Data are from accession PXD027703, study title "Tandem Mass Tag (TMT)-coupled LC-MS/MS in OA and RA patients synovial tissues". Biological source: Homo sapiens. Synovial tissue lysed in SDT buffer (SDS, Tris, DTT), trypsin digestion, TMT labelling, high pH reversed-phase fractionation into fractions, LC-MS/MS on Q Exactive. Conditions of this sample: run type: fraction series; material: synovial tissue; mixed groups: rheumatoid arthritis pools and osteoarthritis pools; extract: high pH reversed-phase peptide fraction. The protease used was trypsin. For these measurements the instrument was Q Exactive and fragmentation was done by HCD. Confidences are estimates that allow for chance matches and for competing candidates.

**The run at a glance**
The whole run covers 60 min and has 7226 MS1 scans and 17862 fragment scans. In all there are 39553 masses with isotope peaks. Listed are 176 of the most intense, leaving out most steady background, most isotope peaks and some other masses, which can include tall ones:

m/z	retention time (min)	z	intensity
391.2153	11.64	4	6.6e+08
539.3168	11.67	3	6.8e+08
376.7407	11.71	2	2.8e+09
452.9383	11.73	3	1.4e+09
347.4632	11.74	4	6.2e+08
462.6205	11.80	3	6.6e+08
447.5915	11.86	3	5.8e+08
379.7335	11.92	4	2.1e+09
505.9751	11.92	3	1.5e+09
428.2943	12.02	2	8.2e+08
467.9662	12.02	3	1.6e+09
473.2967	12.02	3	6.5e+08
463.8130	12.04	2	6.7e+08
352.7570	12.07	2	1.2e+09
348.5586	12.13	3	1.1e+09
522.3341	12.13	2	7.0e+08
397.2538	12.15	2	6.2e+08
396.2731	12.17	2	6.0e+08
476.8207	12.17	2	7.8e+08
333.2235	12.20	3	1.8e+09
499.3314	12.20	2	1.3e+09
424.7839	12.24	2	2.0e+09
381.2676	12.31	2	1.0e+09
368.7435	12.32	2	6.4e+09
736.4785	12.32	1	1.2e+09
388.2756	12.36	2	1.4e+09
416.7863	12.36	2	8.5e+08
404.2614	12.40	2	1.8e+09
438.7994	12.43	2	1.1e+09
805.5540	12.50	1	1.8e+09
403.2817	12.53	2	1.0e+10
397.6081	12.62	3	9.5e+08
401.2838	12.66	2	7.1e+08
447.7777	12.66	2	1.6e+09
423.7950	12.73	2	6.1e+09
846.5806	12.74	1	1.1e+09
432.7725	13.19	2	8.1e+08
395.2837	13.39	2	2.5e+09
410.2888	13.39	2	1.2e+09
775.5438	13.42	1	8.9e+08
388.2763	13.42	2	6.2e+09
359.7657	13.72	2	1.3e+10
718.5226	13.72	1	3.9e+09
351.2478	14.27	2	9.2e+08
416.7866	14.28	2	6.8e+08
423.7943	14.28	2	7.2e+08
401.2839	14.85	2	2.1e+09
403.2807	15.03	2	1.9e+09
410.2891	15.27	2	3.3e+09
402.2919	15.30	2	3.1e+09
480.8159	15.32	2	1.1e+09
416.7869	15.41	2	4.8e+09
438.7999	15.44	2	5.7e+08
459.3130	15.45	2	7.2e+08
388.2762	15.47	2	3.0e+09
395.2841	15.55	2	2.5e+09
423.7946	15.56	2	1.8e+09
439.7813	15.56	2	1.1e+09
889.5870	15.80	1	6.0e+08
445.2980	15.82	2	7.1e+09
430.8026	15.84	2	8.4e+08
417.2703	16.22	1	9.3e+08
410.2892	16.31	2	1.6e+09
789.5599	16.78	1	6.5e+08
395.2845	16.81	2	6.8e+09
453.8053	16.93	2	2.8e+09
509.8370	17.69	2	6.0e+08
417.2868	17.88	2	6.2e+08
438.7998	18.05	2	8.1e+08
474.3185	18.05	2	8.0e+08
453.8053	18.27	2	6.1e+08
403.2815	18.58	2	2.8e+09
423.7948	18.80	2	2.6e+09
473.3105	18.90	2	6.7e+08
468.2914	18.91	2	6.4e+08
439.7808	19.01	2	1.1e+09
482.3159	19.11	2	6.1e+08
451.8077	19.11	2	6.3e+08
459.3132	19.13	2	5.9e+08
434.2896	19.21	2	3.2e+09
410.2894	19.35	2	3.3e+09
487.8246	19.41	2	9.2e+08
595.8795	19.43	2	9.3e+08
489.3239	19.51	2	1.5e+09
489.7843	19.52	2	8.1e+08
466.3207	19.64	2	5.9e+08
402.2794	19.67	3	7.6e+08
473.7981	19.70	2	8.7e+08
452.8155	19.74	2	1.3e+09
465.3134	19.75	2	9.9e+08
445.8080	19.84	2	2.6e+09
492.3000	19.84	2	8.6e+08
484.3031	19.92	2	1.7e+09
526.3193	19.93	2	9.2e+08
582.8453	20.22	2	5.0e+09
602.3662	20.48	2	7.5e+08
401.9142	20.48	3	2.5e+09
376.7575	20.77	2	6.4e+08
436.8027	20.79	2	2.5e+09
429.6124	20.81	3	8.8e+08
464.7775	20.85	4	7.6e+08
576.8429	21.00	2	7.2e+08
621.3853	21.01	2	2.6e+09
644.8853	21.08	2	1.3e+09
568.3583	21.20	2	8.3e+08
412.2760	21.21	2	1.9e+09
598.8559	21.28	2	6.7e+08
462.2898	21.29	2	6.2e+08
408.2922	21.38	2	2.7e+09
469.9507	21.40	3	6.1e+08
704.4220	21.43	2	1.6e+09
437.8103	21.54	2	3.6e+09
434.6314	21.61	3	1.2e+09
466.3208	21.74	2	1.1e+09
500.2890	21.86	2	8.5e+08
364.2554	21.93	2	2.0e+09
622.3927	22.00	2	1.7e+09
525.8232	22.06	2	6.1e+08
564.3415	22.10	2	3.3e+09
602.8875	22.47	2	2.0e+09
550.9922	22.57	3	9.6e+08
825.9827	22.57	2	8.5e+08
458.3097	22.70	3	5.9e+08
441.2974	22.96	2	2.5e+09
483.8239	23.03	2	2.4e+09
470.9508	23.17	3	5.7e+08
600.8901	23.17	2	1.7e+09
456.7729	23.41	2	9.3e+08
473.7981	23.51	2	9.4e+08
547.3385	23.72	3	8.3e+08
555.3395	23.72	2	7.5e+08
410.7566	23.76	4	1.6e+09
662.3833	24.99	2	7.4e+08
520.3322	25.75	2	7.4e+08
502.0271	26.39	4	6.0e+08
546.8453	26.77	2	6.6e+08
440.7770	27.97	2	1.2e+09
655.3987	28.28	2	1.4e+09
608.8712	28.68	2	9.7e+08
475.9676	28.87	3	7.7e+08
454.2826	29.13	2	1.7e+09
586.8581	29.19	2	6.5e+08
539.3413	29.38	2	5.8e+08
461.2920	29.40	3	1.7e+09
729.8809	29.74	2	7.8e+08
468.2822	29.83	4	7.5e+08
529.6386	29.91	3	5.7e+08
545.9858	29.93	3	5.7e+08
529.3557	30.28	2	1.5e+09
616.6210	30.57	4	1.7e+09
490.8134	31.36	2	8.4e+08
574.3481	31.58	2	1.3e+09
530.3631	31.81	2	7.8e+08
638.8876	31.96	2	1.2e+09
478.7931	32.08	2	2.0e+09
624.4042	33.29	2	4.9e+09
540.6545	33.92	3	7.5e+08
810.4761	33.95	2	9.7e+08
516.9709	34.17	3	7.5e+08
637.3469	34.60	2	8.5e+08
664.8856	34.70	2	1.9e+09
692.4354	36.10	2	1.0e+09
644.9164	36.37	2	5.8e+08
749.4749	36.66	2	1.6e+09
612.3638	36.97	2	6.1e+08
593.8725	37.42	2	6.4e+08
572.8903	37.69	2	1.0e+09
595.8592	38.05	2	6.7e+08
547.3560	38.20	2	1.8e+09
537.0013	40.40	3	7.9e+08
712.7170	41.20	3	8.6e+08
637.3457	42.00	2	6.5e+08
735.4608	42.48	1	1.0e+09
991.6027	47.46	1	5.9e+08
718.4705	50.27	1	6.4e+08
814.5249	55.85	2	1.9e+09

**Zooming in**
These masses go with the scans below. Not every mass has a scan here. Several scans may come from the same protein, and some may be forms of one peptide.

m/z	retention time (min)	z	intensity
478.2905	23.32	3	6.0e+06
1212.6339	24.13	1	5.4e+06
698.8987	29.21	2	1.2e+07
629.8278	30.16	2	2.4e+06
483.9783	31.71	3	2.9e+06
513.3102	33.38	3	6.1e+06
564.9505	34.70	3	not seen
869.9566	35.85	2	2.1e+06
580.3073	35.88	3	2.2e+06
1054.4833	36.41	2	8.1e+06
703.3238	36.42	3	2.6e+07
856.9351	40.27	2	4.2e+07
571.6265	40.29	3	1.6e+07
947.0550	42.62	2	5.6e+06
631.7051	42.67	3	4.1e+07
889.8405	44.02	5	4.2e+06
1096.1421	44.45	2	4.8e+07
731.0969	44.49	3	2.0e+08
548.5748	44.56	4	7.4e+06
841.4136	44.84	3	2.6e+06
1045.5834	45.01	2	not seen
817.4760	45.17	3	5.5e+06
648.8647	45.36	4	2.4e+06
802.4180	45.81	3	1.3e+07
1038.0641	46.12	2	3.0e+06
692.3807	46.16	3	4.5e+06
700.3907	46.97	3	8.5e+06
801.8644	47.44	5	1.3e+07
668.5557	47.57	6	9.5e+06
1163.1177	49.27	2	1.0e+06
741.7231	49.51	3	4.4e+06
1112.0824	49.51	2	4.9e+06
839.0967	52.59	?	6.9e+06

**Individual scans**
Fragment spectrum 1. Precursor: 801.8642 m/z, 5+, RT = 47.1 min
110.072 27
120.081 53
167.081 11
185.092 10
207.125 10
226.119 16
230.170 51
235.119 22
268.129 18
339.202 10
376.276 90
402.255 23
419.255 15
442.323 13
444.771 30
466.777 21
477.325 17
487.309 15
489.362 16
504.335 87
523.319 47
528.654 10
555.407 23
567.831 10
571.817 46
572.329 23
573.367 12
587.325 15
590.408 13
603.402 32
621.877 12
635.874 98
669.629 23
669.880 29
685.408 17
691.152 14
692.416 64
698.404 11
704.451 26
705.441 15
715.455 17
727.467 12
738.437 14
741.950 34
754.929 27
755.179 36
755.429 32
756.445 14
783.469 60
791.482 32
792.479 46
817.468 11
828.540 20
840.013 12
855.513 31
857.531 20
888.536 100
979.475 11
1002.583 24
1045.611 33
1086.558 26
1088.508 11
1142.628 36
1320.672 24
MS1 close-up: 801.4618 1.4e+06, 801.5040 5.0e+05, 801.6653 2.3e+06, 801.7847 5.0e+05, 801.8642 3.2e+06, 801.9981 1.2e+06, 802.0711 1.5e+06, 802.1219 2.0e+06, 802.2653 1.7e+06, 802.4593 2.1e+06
Candidates, best first:
#1 [TMT6plex]-K[TMT6plex]TDELPQLVTLPHPNLHGPEILDVPSTVQK[TMT6plex] with an M+2 precursor 0.85
Peak annotations: 110.072 imm. H, 167.081 PS-H2O internal, 185.092 PS internal, 207.125 PH-CO internal, 226.119 PQ internal, 230.170 whole tag, 235.119 PH internal, 339.202 LPQ internal, 376.276 y1, 402.255 b3²⁺, 444.771 y6²⁺, 466.777 b4²⁺, 487.309 y2-NH3, 504.335 y2, 523.319 b5²⁺, 603.402 y3, 635.874 b7²⁺, 692.416 b8²⁺, 704.451 y4, 741.950 b9²⁺, 783.469 b10-H2O²⁺, 791.482 y5, 792.479 b10²⁺, 840.013 b11-H2O²⁺, 888.536 y6

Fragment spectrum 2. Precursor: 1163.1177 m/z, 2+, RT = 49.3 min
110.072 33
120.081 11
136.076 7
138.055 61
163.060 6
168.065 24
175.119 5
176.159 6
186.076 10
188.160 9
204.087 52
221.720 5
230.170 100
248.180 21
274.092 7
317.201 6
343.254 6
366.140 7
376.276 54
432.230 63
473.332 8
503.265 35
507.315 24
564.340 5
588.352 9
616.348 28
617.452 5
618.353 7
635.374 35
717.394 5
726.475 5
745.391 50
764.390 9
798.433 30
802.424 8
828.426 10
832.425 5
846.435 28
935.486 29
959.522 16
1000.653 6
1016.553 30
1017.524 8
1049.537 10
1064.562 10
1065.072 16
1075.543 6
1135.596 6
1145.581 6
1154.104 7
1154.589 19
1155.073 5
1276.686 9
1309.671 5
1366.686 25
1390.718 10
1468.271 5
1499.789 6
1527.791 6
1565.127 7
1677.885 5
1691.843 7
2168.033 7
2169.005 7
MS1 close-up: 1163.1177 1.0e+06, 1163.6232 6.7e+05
Candidates, best first:
#1 [TMT6plex]-SDALETLGFLNHYQMK[TMT6plex] 0.99
Peak annotations: 110.072 imm. H, 120.081 imm. F, 136.076 imm. Y, 230.170 whole tag, 317.201 b1, 376.276 y1, 432.230 b2, 503.265 b3, 507.315 y2, 588.352 a4, 616.348 b4, 618.353 y3-NH3, 635.374 y3, 717.394 a5, 745.391 b5, 764.390 b12²⁺, 798.433 y4, 828.426 b6-H2O, 846.435 b6, 935.486 y5, 959.522 b7, 1016.553 b8, 1049.537 y6, 1145.581 b9-H2O, 1154.104 parent-H2O²⁺, 1154.589 parent-NH3²⁺, 1276.686 b10, 1309.671 y8, 1390.718 b11, 1527.791 b12

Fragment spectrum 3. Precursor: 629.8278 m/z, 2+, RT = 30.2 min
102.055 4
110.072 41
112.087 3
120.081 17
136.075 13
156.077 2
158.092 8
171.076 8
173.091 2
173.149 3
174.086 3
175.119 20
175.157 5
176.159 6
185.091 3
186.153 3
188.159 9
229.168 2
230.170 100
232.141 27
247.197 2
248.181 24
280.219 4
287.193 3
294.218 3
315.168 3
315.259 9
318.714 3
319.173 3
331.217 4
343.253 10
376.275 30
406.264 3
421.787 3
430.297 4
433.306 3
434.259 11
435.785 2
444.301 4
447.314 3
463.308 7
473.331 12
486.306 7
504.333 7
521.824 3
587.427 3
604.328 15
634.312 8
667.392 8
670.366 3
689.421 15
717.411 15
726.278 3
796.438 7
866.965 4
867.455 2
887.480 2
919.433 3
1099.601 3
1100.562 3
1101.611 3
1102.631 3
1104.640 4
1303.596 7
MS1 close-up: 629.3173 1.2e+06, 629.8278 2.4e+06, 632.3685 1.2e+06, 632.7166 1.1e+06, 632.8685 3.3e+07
Candidates, best first: unassigned

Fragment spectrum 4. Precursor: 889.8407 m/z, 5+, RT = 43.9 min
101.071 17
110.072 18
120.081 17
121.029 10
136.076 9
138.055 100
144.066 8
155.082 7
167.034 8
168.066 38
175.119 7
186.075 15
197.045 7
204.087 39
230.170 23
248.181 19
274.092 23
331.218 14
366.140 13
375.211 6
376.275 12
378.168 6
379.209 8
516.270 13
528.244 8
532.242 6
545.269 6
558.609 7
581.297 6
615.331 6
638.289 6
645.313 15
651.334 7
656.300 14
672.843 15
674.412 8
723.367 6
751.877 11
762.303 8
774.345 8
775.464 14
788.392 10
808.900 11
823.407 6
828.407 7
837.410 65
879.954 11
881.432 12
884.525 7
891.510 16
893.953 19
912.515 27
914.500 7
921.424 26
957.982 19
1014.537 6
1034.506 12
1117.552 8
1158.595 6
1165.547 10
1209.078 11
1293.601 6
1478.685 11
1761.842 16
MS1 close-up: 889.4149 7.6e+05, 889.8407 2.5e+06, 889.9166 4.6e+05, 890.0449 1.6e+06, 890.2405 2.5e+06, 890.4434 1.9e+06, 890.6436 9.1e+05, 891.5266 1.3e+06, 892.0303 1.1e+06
Candidates, best first:
#1 [TMT6plex]-TPFVTHPGYDTGNGIQLPGTSGQQPSVGQQMIFEEHGFR with an M+1 precursor 0.98
Peak annotations: 101.071 imm. Q, 110.072 imm. H, 120.081 imm. F, 136.076 imm. Y, 155.082 PG internal, 175.119 y1, 230.170 whole tag, 331.218 b1, 379.209 y3, 516.270 y4, 528.244 PGTSGQ internal, 615.331 b9²⁺, 645.313 y5, 672.843 b10²⁺, 674.412 b4, 723.367 b11²⁺, 751.877 b12²⁺, 808.900 b13²⁺, 828.407 b14-H2O²⁺, 837.410 b14²⁺, 881.432 y15²⁺, 884.525 a6, 893.953 b15²⁺, 912.515 b6, 921.424 y7, 957.982 b16²⁺, 1034.506 y8, 1165.547 y9, 1209.078 y22²⁺, 1293.601 y10, 1478.685 y12, 1761.842 y15

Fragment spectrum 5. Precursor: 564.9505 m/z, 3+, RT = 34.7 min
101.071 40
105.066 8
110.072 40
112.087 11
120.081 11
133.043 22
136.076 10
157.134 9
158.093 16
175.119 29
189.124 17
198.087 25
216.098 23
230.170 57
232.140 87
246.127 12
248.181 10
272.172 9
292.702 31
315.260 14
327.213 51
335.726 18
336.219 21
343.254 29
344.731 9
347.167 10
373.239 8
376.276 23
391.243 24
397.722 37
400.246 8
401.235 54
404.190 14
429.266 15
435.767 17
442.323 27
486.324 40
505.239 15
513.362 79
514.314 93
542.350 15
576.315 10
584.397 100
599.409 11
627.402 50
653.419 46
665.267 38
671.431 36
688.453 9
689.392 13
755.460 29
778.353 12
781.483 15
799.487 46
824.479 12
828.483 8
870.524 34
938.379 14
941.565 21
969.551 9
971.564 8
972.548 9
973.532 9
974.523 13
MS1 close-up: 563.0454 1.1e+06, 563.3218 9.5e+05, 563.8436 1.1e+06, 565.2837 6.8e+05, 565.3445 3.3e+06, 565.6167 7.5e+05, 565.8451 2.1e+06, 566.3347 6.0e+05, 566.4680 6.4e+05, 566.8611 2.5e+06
Candidates, best first:
#1 [TMT6plex]-GNLLQC[Carbamidomethyl]IC[Carbamidomethyl]TGN[Deamidated]GR 0.98
Peak annotations: 101.071 imm. Q, 112.087 imm. R-NH3, 133.043 imm. C(cam), 158.093 y1-NH3, 175.119 y1, 230.170 whole tag, 232.140 y2, 347.167 y3, 373.239 a2, 401.235 b2, 404.190 y4, 486.324 a3, 505.239 y5, 514.314 b3, 599.409 a4, 627.402 b4, 665.267 y6, 755.460 b5, 778.353 y7, 938.379 y8

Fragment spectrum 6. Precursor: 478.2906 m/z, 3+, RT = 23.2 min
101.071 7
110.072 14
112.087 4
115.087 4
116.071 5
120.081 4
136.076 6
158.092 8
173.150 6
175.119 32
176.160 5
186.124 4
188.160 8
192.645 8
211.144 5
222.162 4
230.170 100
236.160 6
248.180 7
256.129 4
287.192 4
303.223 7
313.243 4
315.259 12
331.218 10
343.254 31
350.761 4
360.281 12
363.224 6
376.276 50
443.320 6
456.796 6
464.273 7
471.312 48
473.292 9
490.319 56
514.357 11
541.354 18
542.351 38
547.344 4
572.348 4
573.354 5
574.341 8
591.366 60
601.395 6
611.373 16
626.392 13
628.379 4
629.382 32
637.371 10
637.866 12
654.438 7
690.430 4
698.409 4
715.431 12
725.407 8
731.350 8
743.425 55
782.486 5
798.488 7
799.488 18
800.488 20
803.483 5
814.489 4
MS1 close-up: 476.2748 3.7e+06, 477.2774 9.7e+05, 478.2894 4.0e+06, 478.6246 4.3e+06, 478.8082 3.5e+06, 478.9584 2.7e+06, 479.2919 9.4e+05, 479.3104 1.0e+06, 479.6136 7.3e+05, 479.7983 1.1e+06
Candidates, best first:
#1 [TMT6plex]-LQASNVTNK[TMT6plex] 0.99
Peak annotations: 101.071 imm. Q, 230.170 whole tag, 315.259 a1, 343.254 b1, 376.276 y1, 443.320 a2, 471.312 b2, 473.292 y2-NH3, 490.319 y2, 514.357 a3, 542.351 b3, 573.354 y3-H2O, 574.341 y3-NH3, 591.366 y3, 611.373 b4-H2O, 629.382 b4, 690.430 y4, 715.431 a5, 725.407 b5-H2O, 743.425 b5

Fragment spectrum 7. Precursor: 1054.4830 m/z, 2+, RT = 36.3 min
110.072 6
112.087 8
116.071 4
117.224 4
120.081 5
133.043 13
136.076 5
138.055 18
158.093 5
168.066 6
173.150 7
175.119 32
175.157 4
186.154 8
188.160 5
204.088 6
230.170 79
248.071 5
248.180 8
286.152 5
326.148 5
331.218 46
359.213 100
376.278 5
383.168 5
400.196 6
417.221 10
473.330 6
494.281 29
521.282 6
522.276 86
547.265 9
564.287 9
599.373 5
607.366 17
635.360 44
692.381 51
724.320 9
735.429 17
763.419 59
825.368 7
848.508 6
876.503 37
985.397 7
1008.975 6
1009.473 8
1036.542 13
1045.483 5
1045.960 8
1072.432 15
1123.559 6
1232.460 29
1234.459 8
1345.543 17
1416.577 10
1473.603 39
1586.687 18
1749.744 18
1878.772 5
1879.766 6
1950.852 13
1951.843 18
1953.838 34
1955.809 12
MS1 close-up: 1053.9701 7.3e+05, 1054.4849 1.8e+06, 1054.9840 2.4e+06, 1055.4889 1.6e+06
Candidates, best first:
#1 [TMT6plex]-EYLGAIC[Carbamidomethyl]SC[Carbamidomethyl]TC[Carbamidomethyl]FGGQR 0.99
Peak annotations: 112.087 imm. R-NH3, 120.081 imm. F, 133.043 imm. C(cam), 136.076 imm. Y, 158.093 y1-NH3, 175.119 y1, 230.170 whole tag, 248.071 C[Carbamidomethyl]S internal, 286.152 y2-NH3, 331.218 a1, 359.213 b1, 400.196 y4-NH3, 417.221 y4, 494.281 a2, 522.276 b2, 547.265 y5-NH3, 564.287 y5, 607.366 a3, 635.360 b3, 692.381 b4, 724.320 y6, 735.429 a5, 763.419 b5, 825.368 y7, 848.508 a6, 876.503 b6, 985.397 y8, 1036.542 b7, 1045.483 parent-H2O²⁺, 1045.960 parent-NH3²⁺, 1072.432 y9, 1123.559 b8, 1232.460 y10, 1345.543 y11, 1416.577 y12, 1473.603 y13, 1586.687 y14, 1749.744 y15

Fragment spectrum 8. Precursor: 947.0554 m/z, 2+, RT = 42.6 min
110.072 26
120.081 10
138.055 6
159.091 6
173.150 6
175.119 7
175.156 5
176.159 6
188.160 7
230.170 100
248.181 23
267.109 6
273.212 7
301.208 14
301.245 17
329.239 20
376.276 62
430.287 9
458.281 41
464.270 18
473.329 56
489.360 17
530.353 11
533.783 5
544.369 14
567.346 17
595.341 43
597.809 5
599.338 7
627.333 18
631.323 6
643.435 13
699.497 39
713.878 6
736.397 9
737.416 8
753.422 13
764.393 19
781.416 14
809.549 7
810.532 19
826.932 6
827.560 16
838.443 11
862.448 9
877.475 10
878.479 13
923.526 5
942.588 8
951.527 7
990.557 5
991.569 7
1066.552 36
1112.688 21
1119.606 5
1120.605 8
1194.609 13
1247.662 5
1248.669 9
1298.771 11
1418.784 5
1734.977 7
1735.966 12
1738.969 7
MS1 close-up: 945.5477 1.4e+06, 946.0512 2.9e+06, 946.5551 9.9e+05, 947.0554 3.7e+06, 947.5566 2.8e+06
Candidates, best first:
#1 [TMT6plex]-VEHWGLDQPLLK[TMT6plex] 0.99
Peak annotations: 110.072 imm. H, 159.091 imm. W, 230.170 whole tag, 267.109 EH internal, 301.245 a1, 329.239 b1, 376.276 y1, 430.287 a2, 458.281 b2, 489.360 y2, 533.783 b7²⁺, 567.346 a3, 595.341 b3, 597.809 b8²⁺, 699.497 y4, 753.422 a4, 781.416 b4, 810.532 y5-NH3, 827.560 y5, 838.443 b5, 923.526 a6, 942.588 y6, 951.527 b6, 1066.552 b7, 1112.688 y8, 1194.609 b8, 1298.771 y9
Probably mixed in: [TMT6plex]-AYYHLLEQVAPK[TMT6plex] (2+), giving 464.270 b2, 473.329 y2, 544.369 y3, 627.333 b3, 643.435 y4, 764.393 b4, 877.475 b5, 990.557 b6, 1119.606 b7, 1247.662 b8

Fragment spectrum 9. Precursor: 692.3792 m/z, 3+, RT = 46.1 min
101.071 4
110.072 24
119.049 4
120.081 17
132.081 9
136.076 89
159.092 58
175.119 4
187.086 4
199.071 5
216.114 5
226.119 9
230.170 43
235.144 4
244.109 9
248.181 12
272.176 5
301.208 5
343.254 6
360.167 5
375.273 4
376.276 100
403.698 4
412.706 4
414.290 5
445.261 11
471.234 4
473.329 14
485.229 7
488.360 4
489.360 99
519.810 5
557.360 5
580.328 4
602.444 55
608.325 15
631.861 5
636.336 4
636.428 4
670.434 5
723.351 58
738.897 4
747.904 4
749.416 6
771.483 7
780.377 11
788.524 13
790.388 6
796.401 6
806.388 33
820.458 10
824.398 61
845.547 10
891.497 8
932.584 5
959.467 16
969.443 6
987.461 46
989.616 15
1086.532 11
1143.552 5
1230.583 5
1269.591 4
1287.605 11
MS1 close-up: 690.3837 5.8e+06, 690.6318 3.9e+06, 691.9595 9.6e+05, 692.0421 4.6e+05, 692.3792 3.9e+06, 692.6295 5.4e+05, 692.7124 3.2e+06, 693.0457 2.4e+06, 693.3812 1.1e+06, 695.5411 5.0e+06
Candidates, best first:
#1 [TMT6plex]-GGTYDTYVGSGWLIK[TMT6plex] 0.99
Peak annotations: 136.076 imm. Y, 159.092 imm. W, 216.114 GW-CO internal, 230.170 whole tag, 244.109 GW internal, 376.276 y1, 445.261 b3, 489.360 y2, 580.328 a4, 602.444 y3, 608.325 b4, 723.351 b5, 788.524 y4, 796.401 a6, 806.388 b6-H2O, 824.398 b6, 845.547 y5, 932.584 y6, 959.467 a7, 987.461 b7, 1086.532 b8, 1143.552 b9, 1230.583 b10, 1269.591 b11-H2O, 1287.605 b11

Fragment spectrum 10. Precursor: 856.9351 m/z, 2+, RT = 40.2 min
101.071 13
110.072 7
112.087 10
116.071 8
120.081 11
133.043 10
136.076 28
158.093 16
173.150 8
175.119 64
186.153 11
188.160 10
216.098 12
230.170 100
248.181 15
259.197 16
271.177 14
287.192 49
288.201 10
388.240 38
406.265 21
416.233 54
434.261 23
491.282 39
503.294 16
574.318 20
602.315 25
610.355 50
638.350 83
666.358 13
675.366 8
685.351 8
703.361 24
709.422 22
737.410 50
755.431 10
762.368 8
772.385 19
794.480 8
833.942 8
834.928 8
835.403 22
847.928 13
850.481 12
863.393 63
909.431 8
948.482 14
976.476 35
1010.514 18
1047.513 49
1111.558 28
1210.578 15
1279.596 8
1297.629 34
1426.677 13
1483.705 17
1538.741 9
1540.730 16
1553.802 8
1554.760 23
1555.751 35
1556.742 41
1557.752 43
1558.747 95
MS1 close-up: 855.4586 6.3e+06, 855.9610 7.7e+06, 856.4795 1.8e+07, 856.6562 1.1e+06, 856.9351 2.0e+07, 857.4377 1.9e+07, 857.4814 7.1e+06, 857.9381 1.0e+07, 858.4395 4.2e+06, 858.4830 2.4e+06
Candidates, best first:
#1 [TMT6plex]-GEWTC[Carbamidomethyl]IAYSQLR 0.99
Peak annotations: 101.071 imm. Q, 112.087 imm. R-NH3, 133.043 imm. C(cam), 136.076 imm. Y, 158.093 y1-NH3, 175.119 y1, 216.098 SQ internal, 230.170 whole tag, 259.197 a1, 271.177 y2-NH3, 287.192 b1, 288.201 y2, 388.240 a2, 416.233 b2, 503.294 y4, 574.318 a3, 602.315 b3, 666.358 y5, 675.366 a4, 685.351 b4-H2O, 703.361 b4, 835.403 a5, 847.928 parent-H2O²⁺, 850.481 y7, 863.393 b5, 948.482 a6, 976.476 b6, 1010.514 y8, 1047.513 b7, 1111.558 y9, 1210.578 b8, 1279.596 b9-H2O, 1426.677 y11, 1538.741 b11

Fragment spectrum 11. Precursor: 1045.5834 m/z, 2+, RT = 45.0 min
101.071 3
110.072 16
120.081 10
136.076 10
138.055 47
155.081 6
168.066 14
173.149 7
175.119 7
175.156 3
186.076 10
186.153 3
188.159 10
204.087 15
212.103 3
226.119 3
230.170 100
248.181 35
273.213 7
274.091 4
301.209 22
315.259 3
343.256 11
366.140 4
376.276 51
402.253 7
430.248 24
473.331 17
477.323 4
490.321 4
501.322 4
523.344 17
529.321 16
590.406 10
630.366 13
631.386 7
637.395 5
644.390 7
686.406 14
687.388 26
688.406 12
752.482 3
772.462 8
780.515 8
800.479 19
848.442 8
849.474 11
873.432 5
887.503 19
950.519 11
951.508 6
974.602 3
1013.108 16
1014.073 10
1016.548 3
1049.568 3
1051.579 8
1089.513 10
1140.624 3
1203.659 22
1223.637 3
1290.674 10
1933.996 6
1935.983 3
Candidates, best first:
#1 [TMT6plex]-AEVTGLSPGVTYYFK[TMT6plex] 0.99
Peak annotations: 120.081 imm. F, 136.076 imm. Y, 155.081 PG internal, 230.170 whole tag, 273.213 a1, 301.209 b1, 376.276 y1, 402.253 a2, 430.248 b2, 501.322 a3, 523.344 y2, 529.321 b3, 630.366 b4, 686.406 y3, 687.388 b5, 800.479 b6, 849.474 y4, 887.503 b7, 950.519 y5, 1049.568 y6, 1140.624 b10, 1203.659 y8, 1290.674 y9

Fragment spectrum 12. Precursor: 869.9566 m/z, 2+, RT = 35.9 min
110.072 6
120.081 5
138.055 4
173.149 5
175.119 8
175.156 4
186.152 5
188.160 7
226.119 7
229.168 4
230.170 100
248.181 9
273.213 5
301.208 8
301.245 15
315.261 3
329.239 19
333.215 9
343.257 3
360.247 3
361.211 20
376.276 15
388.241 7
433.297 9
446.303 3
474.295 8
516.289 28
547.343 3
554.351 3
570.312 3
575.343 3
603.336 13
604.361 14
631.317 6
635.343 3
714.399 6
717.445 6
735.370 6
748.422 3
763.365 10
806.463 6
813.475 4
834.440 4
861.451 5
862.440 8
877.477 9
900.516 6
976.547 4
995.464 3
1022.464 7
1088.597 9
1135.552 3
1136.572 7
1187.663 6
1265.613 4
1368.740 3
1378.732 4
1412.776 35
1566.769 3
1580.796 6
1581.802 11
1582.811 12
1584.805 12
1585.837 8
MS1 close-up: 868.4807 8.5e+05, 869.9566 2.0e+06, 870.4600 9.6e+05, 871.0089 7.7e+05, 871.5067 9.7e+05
Candidates, best first:
#1 [TMT6plex]-MLEC[Carbamidomethyl]VC[Carbamidomethyl]LGNGK[TMT6plex] 0.99
Peak annotations: 230.170 whole tag, 333.215 a1, 361.211 b1, 376.276 y1, 433.297 y2, 446.303 a2, 474.295 b2, 547.343 y3, 575.343 a3, 603.336 b3, 604.361 y4, 717.445 y5, 735.370 a4, 763.365 b4, 834.440 a5, 861.451 parent-NH3²⁺, 862.440 b5, 877.477 y6, 976.547 y7, 1022.464 b6, 1135.552 b7, 1136.572 y8, 1265.613 y9

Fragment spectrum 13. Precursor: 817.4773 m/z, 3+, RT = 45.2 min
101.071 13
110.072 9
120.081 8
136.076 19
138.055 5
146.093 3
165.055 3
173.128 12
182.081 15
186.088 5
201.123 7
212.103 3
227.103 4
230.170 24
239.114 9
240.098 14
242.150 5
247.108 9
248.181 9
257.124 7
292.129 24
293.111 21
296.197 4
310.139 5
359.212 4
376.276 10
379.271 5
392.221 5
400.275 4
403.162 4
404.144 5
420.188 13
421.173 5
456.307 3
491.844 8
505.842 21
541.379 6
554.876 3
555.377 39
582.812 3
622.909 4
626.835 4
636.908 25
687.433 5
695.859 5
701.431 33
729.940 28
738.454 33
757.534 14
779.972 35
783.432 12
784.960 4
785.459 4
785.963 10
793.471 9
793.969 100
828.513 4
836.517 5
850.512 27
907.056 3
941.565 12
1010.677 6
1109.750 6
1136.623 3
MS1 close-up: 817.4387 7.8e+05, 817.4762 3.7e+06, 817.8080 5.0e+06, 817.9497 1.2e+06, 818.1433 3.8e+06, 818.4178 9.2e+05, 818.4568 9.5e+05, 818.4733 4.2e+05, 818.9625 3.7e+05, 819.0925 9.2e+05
Candidates, best first:
#1 [TMT6plex]-GLK[TMT6plex]PGVVYEGQLISIQQY 0.99
Peak annotations: 101.071 imm. Q, 136.076 imm. Y, 173.128 IS-CO internal, 182.081 y1, 186.088 GQ internal, 201.123 IS internal, 230.170 whole tag, 242.150 QL internal, 257.124 QQ internal, 292.129 y2-H2O, 293.111 y2-NH3, 310.139 y2, 379.271 b3²⁺, 400.275 b2, 420.188 y3-H2O, 421.173 y3-NH3, 456.307 b5²⁺, 505.842 b6²⁺, 555.377 b7²⁺, 636.908 b8²⁺, 701.431 b9²⁺, 729.940 b10²⁺, 757.534 b3, 784.960 b11-H2O²⁺, 785.459 b11-NH3²⁺, 793.969 b11²⁺, 850.512 b12²⁺, 907.056 b13²⁺, 941.565 b14-H2O²⁺, 1010.677 b6, 1109.750 b7

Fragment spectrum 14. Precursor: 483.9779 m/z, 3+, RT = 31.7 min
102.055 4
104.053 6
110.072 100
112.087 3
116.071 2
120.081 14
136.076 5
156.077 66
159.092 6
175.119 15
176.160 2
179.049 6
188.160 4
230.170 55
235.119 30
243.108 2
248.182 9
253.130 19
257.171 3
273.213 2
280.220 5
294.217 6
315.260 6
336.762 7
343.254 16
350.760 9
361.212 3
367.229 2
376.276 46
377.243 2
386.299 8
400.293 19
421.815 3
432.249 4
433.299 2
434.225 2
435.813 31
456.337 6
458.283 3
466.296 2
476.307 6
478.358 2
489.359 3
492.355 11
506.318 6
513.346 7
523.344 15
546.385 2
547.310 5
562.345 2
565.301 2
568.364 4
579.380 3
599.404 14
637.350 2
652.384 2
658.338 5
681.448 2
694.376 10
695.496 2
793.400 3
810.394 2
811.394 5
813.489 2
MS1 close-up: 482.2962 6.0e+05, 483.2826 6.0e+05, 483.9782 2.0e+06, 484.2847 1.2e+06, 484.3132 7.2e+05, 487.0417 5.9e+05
Candidates, best first:
#1 [TMT6plex]-K[TMT6plex]LVAIVDPH 0.99
Peak annotations: 110.072 imm. H, 156.077 y1, 230.170 whole tag, 235.119 y2-H2O, 253.130 y2, 294.217 b1²⁺, 350.760 b2²⁺, 400.293 b3²⁺, 432.249 y8²⁺, 435.813 b4²⁺, 492.355 b5²⁺, 599.404 b7²⁺

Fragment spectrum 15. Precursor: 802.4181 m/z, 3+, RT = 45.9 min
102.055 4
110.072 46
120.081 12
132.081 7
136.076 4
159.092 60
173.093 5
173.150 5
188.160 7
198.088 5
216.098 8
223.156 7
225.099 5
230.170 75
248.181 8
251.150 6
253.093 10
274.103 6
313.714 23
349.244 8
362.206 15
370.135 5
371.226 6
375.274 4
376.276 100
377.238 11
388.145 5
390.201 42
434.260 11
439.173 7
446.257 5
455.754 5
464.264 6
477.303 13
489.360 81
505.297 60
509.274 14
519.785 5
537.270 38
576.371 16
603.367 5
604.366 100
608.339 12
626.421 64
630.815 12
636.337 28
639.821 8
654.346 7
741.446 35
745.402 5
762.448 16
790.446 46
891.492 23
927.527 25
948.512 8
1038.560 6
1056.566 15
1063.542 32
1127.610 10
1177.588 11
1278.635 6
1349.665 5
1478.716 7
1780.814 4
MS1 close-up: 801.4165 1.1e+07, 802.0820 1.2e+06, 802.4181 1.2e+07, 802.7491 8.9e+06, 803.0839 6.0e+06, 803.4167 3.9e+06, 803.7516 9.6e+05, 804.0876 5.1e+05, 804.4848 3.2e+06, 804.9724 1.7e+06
Candidates, best first:
#1 [TMT6plex]-FGAVWTGDNTAEWDHLK[TMT6plex] 0.99
Peak annotations: 102.055 imm. E, 110.072 imm. H, 120.081 imm. F, 159.092 imm. W, 173.093 TA internal, 198.088 NT-H2O internal, 216.098 NT internal, 223.156 HL-CO internal, 225.099 DH-CO internal, 230.170 whole tag, 251.150 HL internal, 253.093 DH internal, 274.103 TGD internal, 313.714 y3²⁺, 349.244 a1, 371.226 y4²⁺, 376.276 y1, 377.238 b1, 388.145 TGDN internal, 434.260 b2, 439.173 WDH internal, 455.754 y5-NH3²⁺, 464.264 y5²⁺, 477.303 a3, 489.360 y2, 505.297 b3, 519.785 y6-H2O²⁺, 576.371 a4, 604.366 b4, 626.421 y3, 741.446 y4, 762.448 a5, 790.446 b5, 891.492 b6, 927.527 y5, 948.512 b7, 1038.560 y6-H2O, 1056.566 y6, 1063.542 b8, 1127.610 y7, 1177.588 b9, 1278.635 b10, 1349.665 b11, 1478.716 b12

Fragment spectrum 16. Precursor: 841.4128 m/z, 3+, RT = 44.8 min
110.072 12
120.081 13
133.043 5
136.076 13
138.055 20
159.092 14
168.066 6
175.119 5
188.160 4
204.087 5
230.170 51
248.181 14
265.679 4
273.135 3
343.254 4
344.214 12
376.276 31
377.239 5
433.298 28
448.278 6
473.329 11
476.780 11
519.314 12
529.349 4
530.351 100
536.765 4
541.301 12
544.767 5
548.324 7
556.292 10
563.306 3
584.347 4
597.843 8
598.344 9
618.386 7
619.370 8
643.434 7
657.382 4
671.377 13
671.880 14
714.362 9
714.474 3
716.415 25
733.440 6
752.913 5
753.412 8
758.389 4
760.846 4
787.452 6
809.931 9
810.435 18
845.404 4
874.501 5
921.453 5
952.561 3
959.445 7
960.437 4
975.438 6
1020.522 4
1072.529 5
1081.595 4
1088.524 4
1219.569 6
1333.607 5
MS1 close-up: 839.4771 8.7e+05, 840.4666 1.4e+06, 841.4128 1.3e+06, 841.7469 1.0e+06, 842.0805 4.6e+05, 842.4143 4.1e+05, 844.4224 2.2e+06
Candidates, best first:
#1 [TMT6plex]-NPDGTMNLM[Oxidation]NWEC[Carbamidomethyl]AIPGK[TMT6plex] 0.65
#2 [TMT6plex]-NPDGTM[Oxidation]NLMNWEC[Carbamidomethyl]AIPGK[TMT6plex] 0.35
These differ only in where the modification sits.
Peak annotations (top candidate): 133.043 imm. C(cam), 159.092 imm. W, 230.170 whole tag, 265.679 y3²⁺, 344.214 b1, 376.276 y1, 433.298 y2, 530.351 y3, 556.292 b3, 643.434 y4, 714.362 b5, 714.474 y5, 845.404 b6, 874.501 y6, 959.445 b7, 1072.529 b8, 1219.569 b9, 1333.607 b10

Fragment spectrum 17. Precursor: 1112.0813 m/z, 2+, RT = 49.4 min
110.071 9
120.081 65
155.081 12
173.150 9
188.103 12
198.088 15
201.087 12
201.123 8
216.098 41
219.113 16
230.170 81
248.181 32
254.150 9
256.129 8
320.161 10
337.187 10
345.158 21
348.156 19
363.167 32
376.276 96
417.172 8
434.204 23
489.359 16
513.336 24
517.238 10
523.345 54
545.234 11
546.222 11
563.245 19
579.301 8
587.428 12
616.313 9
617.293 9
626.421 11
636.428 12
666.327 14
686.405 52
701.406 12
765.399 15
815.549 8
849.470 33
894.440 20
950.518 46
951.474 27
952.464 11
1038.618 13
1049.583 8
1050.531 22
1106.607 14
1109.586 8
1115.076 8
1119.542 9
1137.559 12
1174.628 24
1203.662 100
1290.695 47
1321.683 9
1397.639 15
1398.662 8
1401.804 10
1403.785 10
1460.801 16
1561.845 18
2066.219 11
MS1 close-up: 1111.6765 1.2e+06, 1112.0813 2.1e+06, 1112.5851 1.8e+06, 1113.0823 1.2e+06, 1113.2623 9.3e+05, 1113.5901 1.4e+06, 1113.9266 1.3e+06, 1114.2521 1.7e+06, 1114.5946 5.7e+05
Compared with scan 11, the neutral mass is about 133.00 Da heavier. Recurring here: scan 11's y1, y2, y3, y4, y5, y6, y8 and y9. Moved by the same mass: that scan's b1 to 434.204 (b4 here), b2 to 563.245 (b5 here).
Candidates, best first:
#1 NTFAEVTGLSPGVTYYFK[TMT6plex] 0.99
Peak annotations: 120.081 imm. F, 155.081 PG internal, 188.103 a2, 198.088 b2-H2O, 201.087 AE internal, 201.123 VT internal, 216.098 b2, 219.113 FA internal, 230.170 whole tag, 254.150 PGV internal, 320.161 TFA internal, 345.158 b3-H2O, 348.156 FAE internal, 363.167 b3, 376.276 y1, 417.172 b4-NH3, 434.204 b4, 523.345 y2, 545.234 b5-H2O, 546.222 b5-NH3, 563.245 b5, 686.405 y3, 849.470 y4, 950.518 y5, 1049.583 y6, 1106.607 y7, 1203.662 y8, 1290.695 y9, 1403.785 y10, 1460.801 y11, 1561.845 y12

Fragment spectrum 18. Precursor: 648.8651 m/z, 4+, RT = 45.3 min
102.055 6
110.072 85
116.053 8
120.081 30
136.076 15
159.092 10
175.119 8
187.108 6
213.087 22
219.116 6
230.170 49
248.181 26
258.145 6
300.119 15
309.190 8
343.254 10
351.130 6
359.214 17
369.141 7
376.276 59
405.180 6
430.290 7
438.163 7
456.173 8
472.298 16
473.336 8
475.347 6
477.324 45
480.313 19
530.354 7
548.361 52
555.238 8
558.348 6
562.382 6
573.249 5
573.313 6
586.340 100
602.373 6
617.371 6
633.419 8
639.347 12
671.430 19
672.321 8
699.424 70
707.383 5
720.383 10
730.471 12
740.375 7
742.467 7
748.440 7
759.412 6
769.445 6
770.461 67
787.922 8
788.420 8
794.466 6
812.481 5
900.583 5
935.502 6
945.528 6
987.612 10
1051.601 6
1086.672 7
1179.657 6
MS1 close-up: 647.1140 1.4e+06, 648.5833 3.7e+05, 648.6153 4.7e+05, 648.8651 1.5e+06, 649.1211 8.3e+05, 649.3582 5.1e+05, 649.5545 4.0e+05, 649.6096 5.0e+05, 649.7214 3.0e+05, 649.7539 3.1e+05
Candidates, best first:
#1 [TMT6plex]-EINLAPDSSSVVVSGLM[Oxidation]VATK[TMT6plex] with an M+1 precursor 0.99
Peak annotations: 102.055 imm. E, 187.108 SV internal, 213.087 PD internal, 230.170 whole tag, 258.145 SGL internal, 300.119 PDS internal, 359.214 b1, 376.276 y1, 405.180 SGLM[Oxidation] internal, 472.298 b2, 477.324 y2, 530.354 y3-H2O, 548.361 y3, 558.348 a3, 573.249 PDSSSV internal, 586.340 b3, 671.430 a4, 699.424 b4, 730.471 y5-CH4SO, 742.467 a5, 770.461 b5, 794.466 y5, 1051.601 y8, 1086.672 y9-CH4SO

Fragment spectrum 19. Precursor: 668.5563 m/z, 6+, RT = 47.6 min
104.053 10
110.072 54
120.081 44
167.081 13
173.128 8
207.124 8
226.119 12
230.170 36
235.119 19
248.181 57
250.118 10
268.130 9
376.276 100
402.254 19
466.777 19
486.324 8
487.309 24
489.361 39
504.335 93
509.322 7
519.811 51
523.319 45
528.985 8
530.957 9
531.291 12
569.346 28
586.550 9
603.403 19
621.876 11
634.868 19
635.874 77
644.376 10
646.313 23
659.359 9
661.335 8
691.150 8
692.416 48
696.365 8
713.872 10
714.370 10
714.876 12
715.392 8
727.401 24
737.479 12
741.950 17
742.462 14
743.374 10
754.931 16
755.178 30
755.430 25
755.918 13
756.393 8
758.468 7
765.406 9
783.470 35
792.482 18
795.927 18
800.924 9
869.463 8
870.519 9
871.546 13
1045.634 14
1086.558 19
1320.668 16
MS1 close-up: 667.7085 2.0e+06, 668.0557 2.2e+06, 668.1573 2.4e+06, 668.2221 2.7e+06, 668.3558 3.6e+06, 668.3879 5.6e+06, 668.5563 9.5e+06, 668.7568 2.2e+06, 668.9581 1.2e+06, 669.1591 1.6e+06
Candidates, best first:
#1 [TMT6plex]-K[TMT6plex]TDELPQLVTLPHPNLHGPEILDVPSTVQK[TMT6plex] with an M+3 precursor 0.85
Peak annotations: 110.072 imm. H, 207.124 PH-CO internal, 226.119 PQ internal, 230.170 whole tag, 235.119 PH internal, 376.276 y1, 402.254 b3²⁺, 466.777 b4²⁺, 486.324 y2-H2O, 487.309 y2-NH3, 504.335 y2, 523.319 b5²⁺, 603.403 y3, 635.874 b7²⁺, 692.416 b8²⁺, 741.950 b9²⁺, 783.470 b10-H2O²⁺, 792.482 b10²⁺, 870.519 y6-H2O, 1045.634 b5

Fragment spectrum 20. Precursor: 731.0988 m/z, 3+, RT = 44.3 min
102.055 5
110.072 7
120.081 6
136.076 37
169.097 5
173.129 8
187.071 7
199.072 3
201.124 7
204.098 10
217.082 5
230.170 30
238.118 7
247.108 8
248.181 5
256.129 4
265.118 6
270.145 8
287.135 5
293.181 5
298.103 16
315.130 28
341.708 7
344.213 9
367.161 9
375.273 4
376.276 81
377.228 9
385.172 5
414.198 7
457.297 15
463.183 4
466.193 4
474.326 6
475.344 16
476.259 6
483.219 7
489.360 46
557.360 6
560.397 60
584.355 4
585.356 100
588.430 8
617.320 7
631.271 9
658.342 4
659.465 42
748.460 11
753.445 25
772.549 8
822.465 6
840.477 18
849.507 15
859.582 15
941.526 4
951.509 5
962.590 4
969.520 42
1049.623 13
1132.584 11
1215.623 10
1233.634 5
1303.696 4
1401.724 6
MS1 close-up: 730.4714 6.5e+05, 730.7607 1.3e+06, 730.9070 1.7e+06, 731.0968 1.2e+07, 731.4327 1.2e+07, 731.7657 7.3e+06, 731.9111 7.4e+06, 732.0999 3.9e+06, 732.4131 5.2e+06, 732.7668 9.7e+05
Candidates, best first:
#1 [TMT6plex]-NLQPASEYTVSLVAIK[TMT6plex] 0.99
Peak annotations: 102.055 imm. E, 136.076 imm. Y, 169.097 PA internal, 173.129 TV-CO internal, 199.072 SE-H2O internal, 201.124 TV internal, 217.082 SE internal, 230.170 whole tag, 238.118 PAS-H2O internal, 247.108 YT-H2O internal, 256.129 PAS internal, 265.118 YT internal, 344.213 b1, 376.276 y1, 385.172 PASE internal, 457.297 b2, 489.360 y2, 557.360 a3, 560.397 y3, 585.356 b3, 659.465 y4, 753.445 b5, 772.549 y5, 822.465 b6-H2O, 840.477 b6, 859.582 y6, 941.526 a7, 951.509 b7-H2O, 969.520 b7, 1132.584 b8, 1215.623 b9-H2O, 1233.634 b9, 1401.724 b11-H2O

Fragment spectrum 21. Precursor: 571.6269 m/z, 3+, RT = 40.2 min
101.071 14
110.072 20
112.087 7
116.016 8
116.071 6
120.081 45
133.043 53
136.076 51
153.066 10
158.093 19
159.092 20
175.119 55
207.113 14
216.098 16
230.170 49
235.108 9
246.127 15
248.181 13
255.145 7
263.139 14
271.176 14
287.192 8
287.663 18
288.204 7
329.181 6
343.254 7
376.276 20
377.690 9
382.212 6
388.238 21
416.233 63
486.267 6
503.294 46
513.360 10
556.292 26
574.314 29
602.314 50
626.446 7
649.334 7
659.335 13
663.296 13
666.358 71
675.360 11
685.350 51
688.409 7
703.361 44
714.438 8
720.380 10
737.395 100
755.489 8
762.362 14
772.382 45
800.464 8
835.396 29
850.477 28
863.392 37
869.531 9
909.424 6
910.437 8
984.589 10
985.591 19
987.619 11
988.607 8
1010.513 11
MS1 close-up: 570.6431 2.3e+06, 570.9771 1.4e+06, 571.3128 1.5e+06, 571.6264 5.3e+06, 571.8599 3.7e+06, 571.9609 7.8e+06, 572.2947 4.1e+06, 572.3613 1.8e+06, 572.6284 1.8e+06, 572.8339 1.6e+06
Same neutral mass as scan 10, in a different charge state and at about the same time. The peaks in common include that scan's b4, b5, y1, y2, y4, y5, y7 and y8.
Candidates, best first:
#1 [TMT6plex]-GEWTC[Carbamidomethyl]IAYSQLR 0.99
Peak annotations: 101.071 imm. Q, 112.087 imm. R-NH3, 133.043 imm. C(cam), 136.076 imm. Y, 158.093 y1-NH3, 159.092 imm. W, 175.119 y1, 207.113 AY-CO internal, 216.098 SQ internal, 230.170 whole tag, 235.108 AY internal, 271.176 y2-NH3, 287.192 b1, 288.204 y2, 329.181 SQL internal, 388.238 a2, 416.233 b2, 486.267 y4-NH3, 503.294 y4, 574.314 a3, 602.314 b3, 666.358 y5, 685.350 b4-H2O, 703.361 b4, 737.395 y6, 835.396 a5, 850.477 y7, 863.392 b5, 1010.513 y8

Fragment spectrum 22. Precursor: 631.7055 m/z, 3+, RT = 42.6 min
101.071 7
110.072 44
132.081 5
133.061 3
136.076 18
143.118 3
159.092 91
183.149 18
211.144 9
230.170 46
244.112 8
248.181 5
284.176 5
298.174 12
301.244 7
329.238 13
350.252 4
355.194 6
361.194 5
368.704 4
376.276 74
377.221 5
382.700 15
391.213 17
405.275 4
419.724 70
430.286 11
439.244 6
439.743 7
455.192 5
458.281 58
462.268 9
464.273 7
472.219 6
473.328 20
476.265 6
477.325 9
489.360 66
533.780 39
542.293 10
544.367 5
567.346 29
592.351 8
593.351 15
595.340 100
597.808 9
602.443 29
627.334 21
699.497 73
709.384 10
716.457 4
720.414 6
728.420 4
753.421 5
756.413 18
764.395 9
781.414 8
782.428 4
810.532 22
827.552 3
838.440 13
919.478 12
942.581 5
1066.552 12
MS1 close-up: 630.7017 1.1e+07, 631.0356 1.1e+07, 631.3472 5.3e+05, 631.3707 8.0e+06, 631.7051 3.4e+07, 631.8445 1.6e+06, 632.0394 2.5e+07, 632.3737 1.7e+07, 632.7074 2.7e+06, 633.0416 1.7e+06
Same neutral mass as scan 8, in a different charge state and at about the same time. Shared peaks include scan 8's b7, b7²⁺, b8²⁺, y1, y2, y4, y5 and y6.
Candidates, best first:
#1 [TMT6plex]-VEHWGLDQPLLK[TMT6plex] 0.99
Peak annotations: 101.071 imm. Q, 110.072 imm. H, 159.092 imm. W, 183.149 PL-CO internal, 211.144 PL internal, 230.170 whole tag, 298.174 b3²⁺, 301.244 a1, 329.238 b1, 350.252 y4²⁺, 376.276 y1, 391.213 b4²⁺, 419.724 b5²⁺, 430.286 a2, 458.281 b2, 472.219 WGLD internal, 476.265 b6²⁺, 489.360 y2, 533.780 b7²⁺, 567.346 a3, 595.340 b3, 597.808 b8²⁺, 602.443 y3, 699.497 y4, 753.421 a4, 781.414 b4, 810.532 y5-NH3, 827.552 y5, 838.440 b5, 942.581 y6, 1066.552 b7

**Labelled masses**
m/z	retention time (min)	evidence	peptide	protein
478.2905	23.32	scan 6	[TMT6plex]-LQASNVTNK[TMT6plex]	RALY
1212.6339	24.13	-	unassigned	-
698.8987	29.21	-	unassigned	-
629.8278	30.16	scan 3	unassigned	-
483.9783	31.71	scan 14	[TMT6plex]-K[TMT6plex]LVAIVDPH	GANAB
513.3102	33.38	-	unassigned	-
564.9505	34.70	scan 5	[TMT6plex]-GNLLQC[Carbamidomethyl]IC[Carbamidomethyl]TGN[Deamidated]GR	FN1
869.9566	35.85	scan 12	[TMT6plex]-MLEC[Carbamidomethyl]VC[Carbamidomethyl]LGNGK[TMT6plex]	FN1
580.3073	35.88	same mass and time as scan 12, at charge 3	[TMT6plex]-MLEC[Carbamidomethyl]VC[Carbamidomethyl]LGNGK[TMT6plex]	FN1
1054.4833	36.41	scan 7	[TMT6plex]-EYLGAIC[Carbamidomethyl]SC[Carbamidomethyl]TC[Carbamidomethyl]FGGQR	FN1
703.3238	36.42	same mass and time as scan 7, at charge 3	[TMT6plex]-EYLGAIC[Carbamidomethyl]SC[Carbamidomethyl]TC[Carbamidomethyl]FGGQR	FN1
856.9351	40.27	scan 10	[TMT6plex]-GEWTC[Carbamidomethyl]IAYSQLR	FN1
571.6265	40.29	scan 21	[TMT6plex]-GEWTC[Carbamidomethyl]IAYSQLR	FN1
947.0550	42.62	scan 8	[TMT6plex]-VEHWGLDQPLLK[TMT6plex]	HLA-DPA1
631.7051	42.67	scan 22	[TMT6plex]-VEHWGLDQPLLK[TMT6plex]	HLA-DPA1
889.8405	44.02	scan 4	[TMT6plex]-TPFVTHPGYDTGNGIQLPGTSGQQPSVGQQMIFEEHGFR with an M+1 precursor	FN1
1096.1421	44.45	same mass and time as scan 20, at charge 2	[TMT6plex]-NLQPASEYTVSLVAIK[TMT6plex]	FN1
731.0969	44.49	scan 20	[TMT6plex]-NLQPASEYTVSLVAIK[TMT6plex]	FN1
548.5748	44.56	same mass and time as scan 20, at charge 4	[TMT6plex]-NLQPASEYTVSLVAIK[TMT6plex]	FN1
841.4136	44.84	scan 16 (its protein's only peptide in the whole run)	[TMT6plex]-NPDGTMNLM[Oxidation]NWEC[Carbamidomethyl]AIPGK[TMT6plex] (site uncertain)	UBE2I (rests on one peptide)
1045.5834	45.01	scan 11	[TMT6plex]-AEVTGLSPGVTYYFK[TMT6plex]	FN1
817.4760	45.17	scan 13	[TMT6plex]-GLK[TMT6plex]PGVVYEGQLISIQQY	FN1
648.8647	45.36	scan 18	[TMT6plex]-EINLAPDSSSVVVSGLM[Oxidation]VATK[TMT6plex] with an M+1 precursor	FN1
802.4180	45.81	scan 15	[TMT6plex]-FGAVWTGDNTAEWDHLK[TMT6plex]	GANAB
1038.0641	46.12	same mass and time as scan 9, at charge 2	[TMT6plex]-GGTYDTYVGSGWLIK[TMT6plex]	FKBP10
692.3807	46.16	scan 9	[TMT6plex]-GGTYDTYVGSGWLIK[TMT6plex]	FKBP10
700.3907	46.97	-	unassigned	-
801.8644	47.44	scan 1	[TMT6plex]-K[TMT6plex]TDELPQLVTLPHPNLHGPEILDVPSTVQK[TMT6plex] with an M+2 precursor	FN1
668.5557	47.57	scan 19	[TMT6plex]-K[TMT6plex]TDELPQLVTLPHPNLHGPEILDVPSTVQK[TMT6plex] with an M+3 precursor	FN1
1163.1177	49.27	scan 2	[TMT6plex]-SDALETLGFLNHYQMK[TMT6plex]	HNRNPL
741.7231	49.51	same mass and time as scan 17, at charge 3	NTFAEVTGLSPGVTYYFK[TMT6plex]	FN1
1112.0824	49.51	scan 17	NTFAEVTGLSPGVTYYFK[TMT6plex]	FN1
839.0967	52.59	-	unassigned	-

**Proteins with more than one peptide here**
- Scans 1, 4, 5, 7, 10, 11, 12, 13, 17, 18, 19, 20 and 21: 11 peptides of Fibronectin (FN1, P02751). These scans cover residues 164-174, 253-265, 504-515, 670-687, 959-976, 1055-1070, 1858-1878, 2081-2149 and 2402-2417 of its 2477 residues.
- Scans 14 and 15: 2 peptides of Neutral alpha-glucosidase AB (GANAB, Q14697). These scans cover residues 462-470 and 611-627 of its 944 residues.